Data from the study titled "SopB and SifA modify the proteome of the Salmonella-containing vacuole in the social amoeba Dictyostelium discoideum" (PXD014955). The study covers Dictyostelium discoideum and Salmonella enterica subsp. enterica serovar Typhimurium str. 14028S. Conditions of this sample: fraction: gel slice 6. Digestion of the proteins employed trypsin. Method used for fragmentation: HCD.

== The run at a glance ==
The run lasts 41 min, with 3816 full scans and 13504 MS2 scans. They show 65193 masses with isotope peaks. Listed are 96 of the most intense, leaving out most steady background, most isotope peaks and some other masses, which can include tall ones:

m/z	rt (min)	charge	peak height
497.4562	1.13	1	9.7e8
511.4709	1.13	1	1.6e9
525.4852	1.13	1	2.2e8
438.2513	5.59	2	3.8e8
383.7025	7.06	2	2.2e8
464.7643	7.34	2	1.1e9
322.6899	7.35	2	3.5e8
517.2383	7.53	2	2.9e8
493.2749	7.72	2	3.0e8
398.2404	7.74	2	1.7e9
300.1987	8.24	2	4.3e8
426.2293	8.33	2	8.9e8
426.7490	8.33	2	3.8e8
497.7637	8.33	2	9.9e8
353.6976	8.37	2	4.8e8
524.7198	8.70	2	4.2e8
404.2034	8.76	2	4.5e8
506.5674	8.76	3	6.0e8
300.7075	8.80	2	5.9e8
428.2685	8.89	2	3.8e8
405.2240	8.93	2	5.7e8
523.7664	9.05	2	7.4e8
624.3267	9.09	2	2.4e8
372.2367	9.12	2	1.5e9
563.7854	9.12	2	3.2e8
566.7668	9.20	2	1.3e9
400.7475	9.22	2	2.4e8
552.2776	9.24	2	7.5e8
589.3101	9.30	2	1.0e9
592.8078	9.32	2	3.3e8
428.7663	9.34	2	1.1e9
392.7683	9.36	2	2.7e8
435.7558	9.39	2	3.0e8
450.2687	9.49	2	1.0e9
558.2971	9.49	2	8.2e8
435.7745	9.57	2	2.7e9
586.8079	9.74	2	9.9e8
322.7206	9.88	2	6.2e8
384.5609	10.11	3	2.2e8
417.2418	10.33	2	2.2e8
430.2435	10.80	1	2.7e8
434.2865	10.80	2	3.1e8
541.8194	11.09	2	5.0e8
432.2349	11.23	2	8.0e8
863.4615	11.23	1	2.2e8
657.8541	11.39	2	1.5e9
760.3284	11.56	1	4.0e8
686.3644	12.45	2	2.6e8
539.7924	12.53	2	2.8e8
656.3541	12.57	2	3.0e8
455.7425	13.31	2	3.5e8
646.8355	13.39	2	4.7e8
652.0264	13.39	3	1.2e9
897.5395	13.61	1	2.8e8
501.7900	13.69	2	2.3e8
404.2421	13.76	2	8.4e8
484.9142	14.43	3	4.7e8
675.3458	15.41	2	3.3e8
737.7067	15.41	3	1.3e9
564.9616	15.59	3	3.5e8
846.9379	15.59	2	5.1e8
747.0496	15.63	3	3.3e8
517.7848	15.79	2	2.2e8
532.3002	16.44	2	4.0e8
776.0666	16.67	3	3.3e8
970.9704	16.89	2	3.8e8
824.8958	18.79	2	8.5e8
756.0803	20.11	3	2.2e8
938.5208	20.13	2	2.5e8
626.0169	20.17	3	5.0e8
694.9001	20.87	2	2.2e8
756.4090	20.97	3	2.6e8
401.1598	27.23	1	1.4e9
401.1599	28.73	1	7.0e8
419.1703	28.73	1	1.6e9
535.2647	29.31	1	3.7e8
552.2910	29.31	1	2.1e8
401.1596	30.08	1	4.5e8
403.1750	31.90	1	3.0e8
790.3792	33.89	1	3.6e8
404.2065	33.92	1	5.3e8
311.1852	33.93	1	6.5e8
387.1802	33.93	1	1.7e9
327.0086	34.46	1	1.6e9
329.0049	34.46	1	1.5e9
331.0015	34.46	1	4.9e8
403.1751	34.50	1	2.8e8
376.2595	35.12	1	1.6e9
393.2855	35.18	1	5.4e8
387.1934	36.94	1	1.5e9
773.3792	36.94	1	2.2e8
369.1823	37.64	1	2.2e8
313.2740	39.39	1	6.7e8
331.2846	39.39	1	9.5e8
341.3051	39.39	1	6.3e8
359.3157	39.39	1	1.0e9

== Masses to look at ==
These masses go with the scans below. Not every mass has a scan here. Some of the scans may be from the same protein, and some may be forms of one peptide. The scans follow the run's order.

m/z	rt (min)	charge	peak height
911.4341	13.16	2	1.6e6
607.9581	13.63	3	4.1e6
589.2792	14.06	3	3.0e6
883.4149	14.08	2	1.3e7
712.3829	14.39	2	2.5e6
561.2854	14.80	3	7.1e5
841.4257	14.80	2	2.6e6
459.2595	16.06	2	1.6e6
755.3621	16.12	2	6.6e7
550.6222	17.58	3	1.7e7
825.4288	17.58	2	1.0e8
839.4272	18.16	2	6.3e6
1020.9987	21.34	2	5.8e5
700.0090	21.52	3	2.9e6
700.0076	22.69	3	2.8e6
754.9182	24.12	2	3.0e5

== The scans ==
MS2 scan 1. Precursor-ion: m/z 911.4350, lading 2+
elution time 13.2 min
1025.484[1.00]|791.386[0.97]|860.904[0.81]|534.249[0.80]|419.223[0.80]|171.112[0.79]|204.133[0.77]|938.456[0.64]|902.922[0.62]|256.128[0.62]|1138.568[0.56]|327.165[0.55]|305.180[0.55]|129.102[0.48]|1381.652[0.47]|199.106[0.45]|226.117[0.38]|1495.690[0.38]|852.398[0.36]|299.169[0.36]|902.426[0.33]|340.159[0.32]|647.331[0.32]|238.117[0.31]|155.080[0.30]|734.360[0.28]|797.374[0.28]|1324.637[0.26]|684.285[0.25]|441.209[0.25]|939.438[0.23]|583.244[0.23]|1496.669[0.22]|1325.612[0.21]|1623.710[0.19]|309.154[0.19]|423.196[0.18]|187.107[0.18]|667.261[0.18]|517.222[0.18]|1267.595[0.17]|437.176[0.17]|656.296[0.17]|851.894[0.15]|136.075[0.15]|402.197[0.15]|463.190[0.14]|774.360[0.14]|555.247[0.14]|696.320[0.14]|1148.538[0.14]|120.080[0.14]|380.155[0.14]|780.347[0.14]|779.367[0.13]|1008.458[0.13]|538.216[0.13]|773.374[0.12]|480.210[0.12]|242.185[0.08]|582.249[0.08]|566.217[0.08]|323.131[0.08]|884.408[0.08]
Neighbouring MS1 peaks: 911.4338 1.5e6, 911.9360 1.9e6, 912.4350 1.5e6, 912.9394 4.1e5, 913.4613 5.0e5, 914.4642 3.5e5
Peak identities: no assignments
Rank 1: not identified

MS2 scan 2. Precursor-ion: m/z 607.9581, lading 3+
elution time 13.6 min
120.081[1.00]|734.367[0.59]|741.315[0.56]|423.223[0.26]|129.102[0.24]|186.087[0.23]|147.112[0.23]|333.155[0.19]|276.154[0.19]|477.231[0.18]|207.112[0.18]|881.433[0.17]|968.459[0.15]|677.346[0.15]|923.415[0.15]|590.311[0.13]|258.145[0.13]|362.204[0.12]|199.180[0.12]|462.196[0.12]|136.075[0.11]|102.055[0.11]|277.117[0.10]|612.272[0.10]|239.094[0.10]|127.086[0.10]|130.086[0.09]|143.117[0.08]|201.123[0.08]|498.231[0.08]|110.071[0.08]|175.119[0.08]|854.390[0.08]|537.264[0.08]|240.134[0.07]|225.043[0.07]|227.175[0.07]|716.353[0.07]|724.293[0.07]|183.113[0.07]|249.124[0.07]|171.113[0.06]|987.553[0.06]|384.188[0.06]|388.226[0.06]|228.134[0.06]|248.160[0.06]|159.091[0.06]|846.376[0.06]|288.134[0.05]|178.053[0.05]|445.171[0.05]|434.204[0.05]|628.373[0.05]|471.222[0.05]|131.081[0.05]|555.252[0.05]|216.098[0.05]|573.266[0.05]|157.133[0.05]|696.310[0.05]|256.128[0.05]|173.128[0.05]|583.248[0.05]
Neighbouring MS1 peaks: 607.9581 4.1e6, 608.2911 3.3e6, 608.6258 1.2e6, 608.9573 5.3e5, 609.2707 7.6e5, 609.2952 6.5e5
Peak identities: 102.055 [imm(E)], 120.081 [imm(F)], 129.102 [y_1-H2O+], 130.086 [y_1-NH3+], 131.081 [a_1+], 147.112 [y_1+], 173.128 [LS-CO internal], 183.113 [LS-H2O internal], 186.087 [AN internal], 201.123 [LS internal], 216.098 [NT internal], 228.134 [a_2+], 240.134 [GSI-H2O internal], 248.160 [y_2+], 256.128 [b_2+], 258.145 [GSI internal], 362.204 [y_3+], 384.188 [b_4+], 477.231 [y_4+], 498.231 [b_5+], 555.252 [b_6+], 590.311 [y_5+], 612.272 [b_7+], 677.346 [y_6+], 716.353 [y_7-H2O+], 724.293 [b_8-NH3+], 734.367 [y_7+], 741.315 [b_8+], 854.390 [b_9+], 881.433 [y_8+], 923.415 [b_10-H2O+], 968.459 [y_9+]
Rank 1: (cam)-TPGANGGELSFGSIDNTK
Posterior probability: 0.65

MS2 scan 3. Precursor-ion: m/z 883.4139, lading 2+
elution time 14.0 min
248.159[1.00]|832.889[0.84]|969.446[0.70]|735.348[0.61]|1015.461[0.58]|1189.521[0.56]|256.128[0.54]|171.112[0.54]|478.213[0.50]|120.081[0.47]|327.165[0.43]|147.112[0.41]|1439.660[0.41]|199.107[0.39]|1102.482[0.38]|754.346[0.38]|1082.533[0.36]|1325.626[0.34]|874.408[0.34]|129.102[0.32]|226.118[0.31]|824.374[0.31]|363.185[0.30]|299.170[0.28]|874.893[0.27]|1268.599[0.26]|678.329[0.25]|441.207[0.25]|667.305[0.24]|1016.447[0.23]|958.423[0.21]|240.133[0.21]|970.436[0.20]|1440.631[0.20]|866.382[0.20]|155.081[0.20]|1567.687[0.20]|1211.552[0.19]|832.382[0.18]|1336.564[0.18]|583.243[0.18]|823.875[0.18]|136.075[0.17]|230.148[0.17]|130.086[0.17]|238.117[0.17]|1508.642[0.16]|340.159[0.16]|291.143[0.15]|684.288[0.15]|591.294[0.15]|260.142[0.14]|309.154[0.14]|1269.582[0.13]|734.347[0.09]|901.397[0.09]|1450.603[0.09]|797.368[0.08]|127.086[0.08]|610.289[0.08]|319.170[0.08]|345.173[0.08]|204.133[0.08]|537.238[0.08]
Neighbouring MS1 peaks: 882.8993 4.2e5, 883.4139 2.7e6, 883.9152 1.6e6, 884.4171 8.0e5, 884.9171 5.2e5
Peak identities: 120.081 [imm(F)], 127.086 [PG-CO internal], 129.102 [y_1-H2O+], 130.086 [y_1-NH3+], 147.112 [y_1+], 155.081 [PG internal], 171.112 [a_2+], 199.107 [b_2+], 226.118 [PGA internal], 230.148 [y_2-H2O+], 238.117 [b_3-H2O+], 248.159 [y_2+], 256.128 [b_3+], 299.170 [a_4+], 309.154 [b_4-H2O+], 327.165 [b_4+], 340.159 [PGAN internal], 345.173 [y_3-H2O+], 363.185 [y_3+], 441.207 [b_5+], 478.213 [y_4+], 537.238 [b_7-H2O+], 591.294 [y_5+], 678.329 [y_6+], 684.288 [b_8+], 735.348 [y_7+], 797.368 [b_9+], 823.875 [y_17-H2O++], 824.374 [y_17-NH3++], 832.889 [y_17++], 874.408 [precursor-H2O++], 874.893 [precursor-NH3++], 969.446 [y_9+], 1082.533 [y_10+], 1268.599 [y_12+], 1325.626 [y_13+], 1439.660 [y_14+]
Rank 1: TPGANGGELSFGSIDN(deam)TK
Posterior probability: 0.99

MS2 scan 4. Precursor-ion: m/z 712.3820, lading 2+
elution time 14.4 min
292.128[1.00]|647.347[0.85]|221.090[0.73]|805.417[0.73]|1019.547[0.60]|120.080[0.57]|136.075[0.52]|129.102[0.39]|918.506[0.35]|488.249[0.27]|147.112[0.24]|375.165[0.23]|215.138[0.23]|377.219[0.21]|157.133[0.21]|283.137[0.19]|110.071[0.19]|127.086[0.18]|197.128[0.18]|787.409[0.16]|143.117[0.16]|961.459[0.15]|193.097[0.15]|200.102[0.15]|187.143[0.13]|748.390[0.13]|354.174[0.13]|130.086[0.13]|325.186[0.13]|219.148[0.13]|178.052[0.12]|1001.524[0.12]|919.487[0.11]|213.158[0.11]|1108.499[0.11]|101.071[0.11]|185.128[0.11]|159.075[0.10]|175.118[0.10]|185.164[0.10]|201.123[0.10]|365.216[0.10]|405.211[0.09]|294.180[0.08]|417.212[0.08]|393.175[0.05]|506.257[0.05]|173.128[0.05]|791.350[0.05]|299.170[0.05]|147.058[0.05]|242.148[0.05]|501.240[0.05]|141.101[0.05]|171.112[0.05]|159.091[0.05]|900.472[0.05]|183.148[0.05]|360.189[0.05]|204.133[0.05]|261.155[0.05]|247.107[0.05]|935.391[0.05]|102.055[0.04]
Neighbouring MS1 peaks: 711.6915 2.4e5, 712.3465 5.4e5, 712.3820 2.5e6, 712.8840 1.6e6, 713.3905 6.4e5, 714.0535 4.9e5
Peak identities: 101.071 [imm(Q)], 120.080 [imm(F)], 129.102 [y_1-H2O+], 130.086 [y_1-NH3+], 136.075 [imm(Y)], 143.117 [IG-CO internal], 147.112 [y_1+], 157.133 [AI-CO internal], 159.075 [GT internal], 171.112 [IG internal], 185.128 [AI internal], 187.143 [IT-CO internal], 193.097 [a_2+], 197.128 [IT-H2O internal], 200.102 [QA internal], 215.138 [IT internal], 221.090 [b_2+], 242.148 [GAI internal], 283.137 [PGQ internal], 292.128 [b_3+], 294.180 [y_2+], 354.174 [PGQA internal], 365.216 [y_3+], 377.219 [a_4+], 405.211 [b_4+], 488.249 [b_5-H2O+], 501.240 [PGQAF internal], 506.257 [b_5+], 647.347 [y_6+], 748.390 [y_7+], 787.409 [y_8-H2O+], 805.417 [y_8+], 918.506 [y_9+], 1019.547 [y_10+]
Rank 1: YGAITIGTPGQAFK
Posterior probability: 0.99

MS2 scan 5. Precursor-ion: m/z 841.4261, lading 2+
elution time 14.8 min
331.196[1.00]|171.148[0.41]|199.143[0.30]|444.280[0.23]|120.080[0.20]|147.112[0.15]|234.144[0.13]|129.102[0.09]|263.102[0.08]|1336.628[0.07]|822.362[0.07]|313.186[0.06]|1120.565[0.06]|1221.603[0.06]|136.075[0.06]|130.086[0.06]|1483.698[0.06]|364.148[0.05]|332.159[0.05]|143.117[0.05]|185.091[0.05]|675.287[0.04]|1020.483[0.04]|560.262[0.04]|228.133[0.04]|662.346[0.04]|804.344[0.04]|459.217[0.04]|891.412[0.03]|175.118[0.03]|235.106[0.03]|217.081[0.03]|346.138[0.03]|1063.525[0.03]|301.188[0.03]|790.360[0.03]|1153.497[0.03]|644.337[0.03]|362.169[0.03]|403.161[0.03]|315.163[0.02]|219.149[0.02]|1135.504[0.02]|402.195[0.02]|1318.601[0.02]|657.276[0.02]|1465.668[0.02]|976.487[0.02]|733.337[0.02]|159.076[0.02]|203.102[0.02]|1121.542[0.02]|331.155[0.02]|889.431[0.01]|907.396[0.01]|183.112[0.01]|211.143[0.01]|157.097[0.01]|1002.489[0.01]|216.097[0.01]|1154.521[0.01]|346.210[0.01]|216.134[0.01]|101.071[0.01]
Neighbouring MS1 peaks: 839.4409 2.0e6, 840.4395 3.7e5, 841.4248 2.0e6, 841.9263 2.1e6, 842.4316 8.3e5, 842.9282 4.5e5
Peak identities: 120.080 [imm(F)], 129.102 [y_1-H2O+], 130.086 [y_1-NH3+], 147.112 [y_1+], 157.097 [PS-CO internal], 159.076 [TG internal], 171.148 [a_2+], 185.091 [PS internal], 199.143 [b_2+], 211.143 [IP internal], 216.134 [y_2-H2O+], 217.081 [DT internal], 228.133 [NL internal], 234.144 [y_2+], 235.106 [FD-CO internal], 263.102 [FD internal], 313.186 [y_3-H2O+], 315.163 [SNL internal], 331.196 [y_3+], 332.159 [LW(diox) internal], 346.138 [FDT-H2O internal], 346.210 [b_3+], 362.169 [VFD internal], 364.148 [FDT internal], 402.195 [SSNL internal], 444.280 [y_4+], 644.337 [y_5-H2O+], 662.346 [y_5+], 1002.489 [b_10-H2O+], 1120.565 [y_10+], 1221.603 [y_11+], 1336.628 [y_12+], 1483.698 [y_13+]
Rank 1: VVFDTGSSNLW(diox)IPSK
Posterior probability: 0.90

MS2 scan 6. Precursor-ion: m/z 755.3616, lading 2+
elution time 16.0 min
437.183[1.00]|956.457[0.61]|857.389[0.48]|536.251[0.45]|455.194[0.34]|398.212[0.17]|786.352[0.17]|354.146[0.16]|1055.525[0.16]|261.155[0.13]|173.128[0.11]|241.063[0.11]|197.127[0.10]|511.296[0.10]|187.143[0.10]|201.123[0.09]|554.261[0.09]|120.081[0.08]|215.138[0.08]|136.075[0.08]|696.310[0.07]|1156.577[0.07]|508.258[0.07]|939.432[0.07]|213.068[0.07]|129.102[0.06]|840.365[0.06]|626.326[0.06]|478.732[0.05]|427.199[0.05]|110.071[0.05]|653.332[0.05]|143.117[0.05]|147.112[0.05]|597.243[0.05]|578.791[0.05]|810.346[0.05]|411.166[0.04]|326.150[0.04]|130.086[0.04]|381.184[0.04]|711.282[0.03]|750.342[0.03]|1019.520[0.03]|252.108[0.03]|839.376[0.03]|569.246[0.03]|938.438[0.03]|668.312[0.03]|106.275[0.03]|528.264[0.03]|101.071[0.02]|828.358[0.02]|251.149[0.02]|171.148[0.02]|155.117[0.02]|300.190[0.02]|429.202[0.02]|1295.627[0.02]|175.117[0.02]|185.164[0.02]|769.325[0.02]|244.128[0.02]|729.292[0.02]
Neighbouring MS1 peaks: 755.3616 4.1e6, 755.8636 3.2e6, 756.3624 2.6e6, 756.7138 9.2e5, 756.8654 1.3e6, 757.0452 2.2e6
Peak identities: 110.071 [imm(H)], 129.102 [y_1-H2O+], 130.086 [y_1-NH3+], 147.112 [y_1+], 173.128 [TV-CO internal], 187.143 [IT-CO internal], 197.127 [IT-H2O internal], 201.123 [TV internal], 213.068 [a_2+], 215.138 [IT internal], 241.063 [b_2+], 244.128 [y_2-NH3+], 251.149 [LH internal], 252.108 [HN internal], 261.155 [y_2+], 300.190 [TVV internal], 326.150 [a_3+], 354.146 [b_3+], 381.184 [y_3-NH3+], 398.212 [y_3+], 427.199 [a_4+], 429.202 [y_7++], 437.183 [b_4-H2O+], 455.194 [b_4+], 478.732 [y_8++], 511.296 [y_4+], 528.264 [y_9++], 536.251 [b_5-H2O+], 554.261 [b_5+], 578.791 [y_10++], 626.326 [y_5+], 653.332 [b_6+], 769.325 [y_6-NH3+], 786.352 [y_6+], 839.376 [y_7-H2O+], 840.365 [y_7-NH3+], 857.389 [y_7+], 938.438 [y_8-H2O+], 939.432 [y_8-NH3+], 956.457 [y_8+], 1055.525 [y_9+], 1156.577 [y_10+]
Rank 1: C(pyrocam)PITVVAC(cam)DLHNK
Posterior probability: 0.75

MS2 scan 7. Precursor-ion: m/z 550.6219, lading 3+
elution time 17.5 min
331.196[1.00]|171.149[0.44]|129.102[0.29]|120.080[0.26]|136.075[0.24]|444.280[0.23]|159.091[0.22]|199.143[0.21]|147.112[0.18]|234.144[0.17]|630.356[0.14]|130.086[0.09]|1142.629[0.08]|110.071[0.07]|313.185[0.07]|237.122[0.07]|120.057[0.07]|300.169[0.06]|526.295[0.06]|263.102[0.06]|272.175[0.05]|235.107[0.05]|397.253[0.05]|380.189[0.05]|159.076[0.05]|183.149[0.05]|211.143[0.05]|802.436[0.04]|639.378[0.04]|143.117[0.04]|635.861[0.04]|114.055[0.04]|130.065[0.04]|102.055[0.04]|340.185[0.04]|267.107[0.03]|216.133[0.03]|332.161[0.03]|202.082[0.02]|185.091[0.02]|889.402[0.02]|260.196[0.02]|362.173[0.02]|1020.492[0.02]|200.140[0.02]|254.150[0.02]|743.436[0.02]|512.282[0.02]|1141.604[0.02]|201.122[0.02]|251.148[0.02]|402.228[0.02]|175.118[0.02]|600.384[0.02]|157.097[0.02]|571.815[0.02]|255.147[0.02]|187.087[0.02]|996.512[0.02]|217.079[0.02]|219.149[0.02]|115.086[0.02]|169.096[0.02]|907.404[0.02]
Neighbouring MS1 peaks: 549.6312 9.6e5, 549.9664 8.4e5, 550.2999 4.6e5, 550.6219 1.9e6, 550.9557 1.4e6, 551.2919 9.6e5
Relative to scan 5, the neutral mass is about 31.99 Da lighter. Recurring here: scan 5's b_2+, y_1+, y_2+, y_3+ and y_4+. Moved by the same mass: that scan's y_5+ to 630.356.
Peak identities: 120.080 [imm(F)], 129.102 [y_1-H2O+], 130.086 [y_1-NH3+], 147.112 [y_1+], 157.097 [y_3-H2O++], 159.076 [TG internal], 159.091 [imm(W)], 171.149 [a_2+], 183.149 [IP-CO internal], 185.091 [PS internal], 199.143 [b_2+], 202.082 [SN internal], 211.143 [IP internal], 216.133 [y_2-H2O+], 217.079 [DT internal], 234.144 [y_2+], 235.107 [FD-CO internal], 263.102 [FD internal], 272.175 [LW-CO internal], 300.169 [LW internal], 313.185 [y_3-H2O+], 331.196 [y_3+], 444.280 [y_4+], 630.356 [y_5+], 743.436 [y_6+], 889.402 [b_9-H2O+], 907.404 [b_9+], 1020.492 [b_10+]
Rank 1: VVFDTGSSNLWIPSK
Posterior probability: 0.99

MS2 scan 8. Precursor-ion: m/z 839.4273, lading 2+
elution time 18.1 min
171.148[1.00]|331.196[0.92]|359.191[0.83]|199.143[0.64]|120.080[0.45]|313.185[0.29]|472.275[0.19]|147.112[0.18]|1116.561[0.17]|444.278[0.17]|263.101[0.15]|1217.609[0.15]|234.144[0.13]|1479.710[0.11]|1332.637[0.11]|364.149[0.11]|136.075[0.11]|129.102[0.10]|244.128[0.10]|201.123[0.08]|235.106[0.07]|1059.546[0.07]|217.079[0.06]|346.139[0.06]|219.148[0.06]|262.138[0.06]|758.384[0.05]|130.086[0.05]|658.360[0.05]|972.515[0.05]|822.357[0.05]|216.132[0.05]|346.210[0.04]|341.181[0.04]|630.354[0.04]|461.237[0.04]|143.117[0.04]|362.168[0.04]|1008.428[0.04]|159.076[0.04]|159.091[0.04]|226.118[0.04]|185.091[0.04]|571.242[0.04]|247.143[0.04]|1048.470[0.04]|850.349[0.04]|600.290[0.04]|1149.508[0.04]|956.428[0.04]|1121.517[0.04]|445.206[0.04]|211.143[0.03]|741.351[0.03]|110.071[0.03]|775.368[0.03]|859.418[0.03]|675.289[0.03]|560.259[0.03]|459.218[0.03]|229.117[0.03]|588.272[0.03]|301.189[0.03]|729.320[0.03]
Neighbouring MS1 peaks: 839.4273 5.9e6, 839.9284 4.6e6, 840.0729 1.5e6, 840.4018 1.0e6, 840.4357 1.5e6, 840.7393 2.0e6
Relative to scan 7, this peptide measures about 28.00 Da heavier. Shared peaks include that scan's b_2+ and y_1+. Moved by the same mass: scan 7's y_2+ to 262.138, y_3+ to 359.191, y_4+ to 472.275.
Peak identities: 120.080 [imm(F)], 129.102 [y_1-H2O+], 130.086 [y_1-NH3+], 147.112 [y_1+], 159.076 [TG internal], 159.091 [imm(W)], 171.148 [a_2+], 199.143 [b_2+], 211.143 [IP internal], 217.079 [DT internal], 219.148 [VF-CO internal], 235.106 [FD-CO internal], 244.128 [y_2-H2O+], 247.143 [VF internal], 262.138 [y_2+], 263.101 [FD internal], 341.181 [y_3-H2O+], 346.139 [FDT-H2O internal], 346.210 [b_3+], 359.191 [y_3+], 362.168 [VFD internal], 364.149 [FDT internal], 461.237 [b_4+], 472.275 [y_4+], 972.515 [y_8+], 1059.546 [y_9+], 1116.561 [y_10+], 1217.609 [y_11+], 1332.637 [y_12+], 1479.710 [y_13+]
Rank 1: VVFDTGSSNLWIPS(fo)K
Posterior probability: 0.55
Competing matches: VVFDTGSS(fo)NLWIPSK 0.25
These differ only in where the modification sits.

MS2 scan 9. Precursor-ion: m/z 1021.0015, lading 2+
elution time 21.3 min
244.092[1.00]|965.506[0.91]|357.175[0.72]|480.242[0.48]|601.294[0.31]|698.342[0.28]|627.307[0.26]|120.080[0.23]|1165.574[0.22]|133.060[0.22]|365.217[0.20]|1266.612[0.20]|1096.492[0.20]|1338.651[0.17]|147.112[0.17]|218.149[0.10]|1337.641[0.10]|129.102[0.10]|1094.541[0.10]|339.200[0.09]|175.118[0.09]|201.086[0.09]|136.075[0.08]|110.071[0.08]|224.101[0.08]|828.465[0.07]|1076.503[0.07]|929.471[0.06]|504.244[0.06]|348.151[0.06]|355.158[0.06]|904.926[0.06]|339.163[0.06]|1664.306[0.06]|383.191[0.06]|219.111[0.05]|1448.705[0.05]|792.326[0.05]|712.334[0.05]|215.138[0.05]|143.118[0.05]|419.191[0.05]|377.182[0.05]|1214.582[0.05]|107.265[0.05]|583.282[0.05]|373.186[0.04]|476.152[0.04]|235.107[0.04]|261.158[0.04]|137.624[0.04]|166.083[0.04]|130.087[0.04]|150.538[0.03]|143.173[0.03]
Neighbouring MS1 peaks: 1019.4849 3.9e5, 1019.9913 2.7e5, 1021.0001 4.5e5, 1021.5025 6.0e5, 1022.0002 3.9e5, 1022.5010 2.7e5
Peak identities: 120.080 [imm(F)], 129.102 [y_1-H2O+], 130.087 [y_1-NH3+], 147.112 [y_1+], 201.086 [AE internal], 218.149 [y_2+], 219.111 [FA internal], 244.092 [b_2+], 261.158 [LF internal], 339.163 [b_3-H2O+], 339.200 [PGIA internal], 348.151 [FAE internal], 355.158 [AEPG internal], 357.175 [b_3+], 365.217 [y_3+], 419.191 [FAEA internal], 480.242 [y_4+], 504.244 [b_4+], 601.294 [PGIAFD internal], 627.307 [y_5+], 698.342 [y_6+], 965.506 [y_9+], 1094.541 [y_10+], 1165.574 [y_11+], 1266.612 [y_12+], 1448.705 [y_14-H2O+]
Rank 1: DQLFAEATAEPGIAFDFAK
Posterior probability: 0.99

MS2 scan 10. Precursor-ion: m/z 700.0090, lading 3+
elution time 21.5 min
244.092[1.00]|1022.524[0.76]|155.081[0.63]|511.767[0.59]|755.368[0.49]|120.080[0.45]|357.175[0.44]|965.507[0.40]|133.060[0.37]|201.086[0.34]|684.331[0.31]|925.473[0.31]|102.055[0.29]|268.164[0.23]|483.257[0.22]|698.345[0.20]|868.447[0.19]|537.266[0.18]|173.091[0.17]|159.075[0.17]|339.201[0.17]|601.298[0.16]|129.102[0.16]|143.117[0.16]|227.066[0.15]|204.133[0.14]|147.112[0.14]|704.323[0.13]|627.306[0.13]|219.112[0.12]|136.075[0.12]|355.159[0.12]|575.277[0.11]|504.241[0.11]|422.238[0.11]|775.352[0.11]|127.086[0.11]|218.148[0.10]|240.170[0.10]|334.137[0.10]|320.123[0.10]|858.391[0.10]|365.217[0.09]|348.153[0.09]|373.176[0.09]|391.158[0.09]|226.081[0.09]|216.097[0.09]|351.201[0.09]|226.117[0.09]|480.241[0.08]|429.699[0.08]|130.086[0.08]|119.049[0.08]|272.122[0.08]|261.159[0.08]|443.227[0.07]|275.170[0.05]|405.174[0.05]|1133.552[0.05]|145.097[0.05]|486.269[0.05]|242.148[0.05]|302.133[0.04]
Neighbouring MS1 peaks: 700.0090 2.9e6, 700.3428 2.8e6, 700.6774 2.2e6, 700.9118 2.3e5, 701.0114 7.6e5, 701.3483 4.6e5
Compared with scan 9, the neutral mass is about 57.02 Da heavier. Recurring here: scan 9's b_2+, b_3+, b_4+, y_1+, y_2+ and y_3+. Moved by the same mass: that scan's y_4+ to 537.266, y_5+ to 684.331, y_6+ to 755.368, y_9+ to 1022.524.
Peak identities: 102.055 [imm(E)], 120.080 [imm(F)], 127.086 [PG-CO internal], 129.102 [y_1-H2O+], 130.086 [y_1-NH3+], 145.097 [AT-CO internal], 147.112 [y_1+], 155.081 [PG internal], 173.091 [AT internal], 201.086 [AE internal], 216.097 [a_2+], 218.148 [y_2+], 219.112 [FA internal], 226.081 [b_2-H2O+], 227.066 [b_2-NH3+], 242.148 [QL internal], 244.092 [b_2+], 261.159 [LF internal], 268.164 [PGI internal], 272.122 [AEA internal], 302.133 [EAT internal], 320.123 [FD(cam) internal], 339.201 [PGIA internal], 348.153 [FAE internal], 355.159 [AEPG internal], 357.175 [b_3+], 365.217 [y_3+], 391.158 [AFD(cam) internal], 486.269 [PGIAF internal], 504.241 [b_4+], 511.767 [y_9++], 537.266 [y_4+], 575.277 [b_5+], 684.331 [y_5+], 704.323 [b_6+], 755.368 [y_6+], 775.352 [b_7+], 858.391 [b_8-H2O+], 868.447 [y_7+], 925.473 [y_8+], 1022.524 [y_9+], 1133.552 [y_10-H2O+]
Rank 1: DQLFAEATAEPGIAFD(cam)FAK
Posterior probability: 0.70

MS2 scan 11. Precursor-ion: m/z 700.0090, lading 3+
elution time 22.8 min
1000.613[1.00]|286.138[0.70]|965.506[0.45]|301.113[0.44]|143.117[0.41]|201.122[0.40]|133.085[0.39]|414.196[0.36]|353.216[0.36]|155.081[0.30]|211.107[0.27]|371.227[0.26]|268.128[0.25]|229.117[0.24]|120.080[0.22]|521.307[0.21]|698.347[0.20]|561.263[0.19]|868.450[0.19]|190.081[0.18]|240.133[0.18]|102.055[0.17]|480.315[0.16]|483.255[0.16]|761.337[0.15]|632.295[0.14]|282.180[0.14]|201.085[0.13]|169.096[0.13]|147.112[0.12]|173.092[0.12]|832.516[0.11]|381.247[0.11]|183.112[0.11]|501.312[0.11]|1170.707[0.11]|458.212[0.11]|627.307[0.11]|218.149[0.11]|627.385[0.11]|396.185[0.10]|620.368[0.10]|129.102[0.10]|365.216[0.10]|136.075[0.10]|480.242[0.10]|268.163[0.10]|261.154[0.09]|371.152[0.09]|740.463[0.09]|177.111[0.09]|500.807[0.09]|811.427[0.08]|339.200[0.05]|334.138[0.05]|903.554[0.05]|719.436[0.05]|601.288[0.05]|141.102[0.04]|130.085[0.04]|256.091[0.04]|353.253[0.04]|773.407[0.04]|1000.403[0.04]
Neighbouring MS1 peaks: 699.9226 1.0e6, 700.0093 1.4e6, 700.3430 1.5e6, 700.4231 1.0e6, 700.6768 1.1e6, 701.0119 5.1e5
Compared with scan 9, this peptide measures about 57.02 Da heavier. Recurring here: scan 9's y_1+, y_2+, y_3+, y_4+, y_5+, y_6+ and y_9+. Moved by the same mass: scan 9's b_2+ to 301.113, b_3+ to 414.196, b_4+ to 561.263.
Peak identities: 102.055 [imm(E)], 120.080 [imm(F)], 129.102 [y_1-H2O+], 130.085 [y_1-NH3+], 147.112 [y_1+], 183.112 [y_3++], 201.122 [y_2-NH3+], 218.149 [y_2+], 268.163 [PGI internal], 301.113 [b_2+], 334.138 [AFD internal], 339.200 [PGIA internal], 365.216 [y_3+], 396.185 [b_3-H2O+], 414.196 [b_3+], 480.242 [y_4+], 483.255 [y_9++], 561.263 [b_4+], 627.307 [y_5+], 632.295 [b_5+], 698.347 [y_6+], 761.337 [b_6+], 811.427 [y_7+], 868.450 [y_8+], 965.506 [y_9+]
Rank 1: (cam)-DQLFAEATAEPGIAFDFAK
Posterior probability: 0.70
Competing matches: D(cam)QLFAEATAEPGIAFDFAK 0.05
These differ only in where the modification sits.

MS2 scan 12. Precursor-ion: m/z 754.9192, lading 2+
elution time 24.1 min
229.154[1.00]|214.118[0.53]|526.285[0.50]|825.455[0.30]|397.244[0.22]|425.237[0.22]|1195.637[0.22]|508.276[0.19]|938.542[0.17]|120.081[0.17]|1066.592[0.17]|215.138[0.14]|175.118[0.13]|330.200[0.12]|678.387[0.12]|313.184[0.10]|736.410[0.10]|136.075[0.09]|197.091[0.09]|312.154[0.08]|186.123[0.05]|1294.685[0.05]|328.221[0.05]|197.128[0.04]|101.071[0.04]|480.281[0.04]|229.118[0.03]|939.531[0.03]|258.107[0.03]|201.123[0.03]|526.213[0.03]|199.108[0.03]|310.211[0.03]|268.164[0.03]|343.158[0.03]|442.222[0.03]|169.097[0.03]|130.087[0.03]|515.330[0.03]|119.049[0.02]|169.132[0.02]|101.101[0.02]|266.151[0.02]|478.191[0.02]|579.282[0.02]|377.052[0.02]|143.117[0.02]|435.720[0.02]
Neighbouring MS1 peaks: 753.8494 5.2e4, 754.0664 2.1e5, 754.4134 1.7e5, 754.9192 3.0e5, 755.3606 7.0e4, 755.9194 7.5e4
Peak identities: 101.071 [imm(Q)], 120.081 [imm(F)], 136.075 [imm(Y)], 175.118 [y_1+], 186.123 [a_2+], 197.091 [b_2-NH3+], 214.118 [b_2+], 313.184 [b_3+], 343.158 [NVE internal], 442.222 [b_4+], 515.330 [y_4+], 678.387 [y_5+], 825.455 [y_6+], 938.542 [y_7+], 1066.592 [y_8+], 1195.637 [y_9+], 1294.685 [y_10+]
Rank 1: VNVEQIFYNLIR as its M+1 isotope
Posterior probability: 0.99

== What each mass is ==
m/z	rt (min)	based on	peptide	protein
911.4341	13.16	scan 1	unassigned	-
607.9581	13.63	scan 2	(cam)-TPGANGGELSFGSIDNTK (uncertain)	ctsD, if the peptide is right
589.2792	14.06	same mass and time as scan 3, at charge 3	TPGANGGELSFGSIDN(deam)TK	ctsD
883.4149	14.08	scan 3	TPGANGGELSFGSIDN(deam)TK	ctsD
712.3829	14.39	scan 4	YGAITIGTPGQAFK	ctsD
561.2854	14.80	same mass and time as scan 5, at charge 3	VVFDTGSSNLW(diox)IPSK	ctsD
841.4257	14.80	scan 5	VVFDTGSSNLW(diox)IPSK	ctsD
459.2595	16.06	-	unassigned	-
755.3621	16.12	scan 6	C(pyrocam)PITVVAC(cam)DLHNK (uncertain)	ctsD, if the peptide is right
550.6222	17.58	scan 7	VVFDTGSSNLWIPSK	ctsD
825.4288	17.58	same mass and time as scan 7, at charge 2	VVFDTGSSNLWIPSK	ctsD
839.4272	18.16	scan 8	VVFDTGSSNLWIPS(fo)K (site uncertain)	ctsD
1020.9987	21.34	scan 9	DQLFAEATAEPGIAFDFAK	ctsD
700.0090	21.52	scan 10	DQLFAEATAEPGIAFD(cam)FAK (uncertain)	ctsD, if the peptide is right
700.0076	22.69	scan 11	(cam)-DQLFAEATAEPGIAFDFAK (uncertain)	ctsD, if the peptide is right
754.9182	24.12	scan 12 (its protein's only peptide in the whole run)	VNVEQIFYNLIR as its M+1 isotope	rapA (rests on one peptide)

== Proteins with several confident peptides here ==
- Scans 3, 4, 5, 7, 8 and 9: 4 peptides of Cathepsin D (ctsD, O76856). These scans cover residues 64-92, 149-167 and 209-226 of its 383 residues. Scans 2, 6, 10 and 11 may belong here too.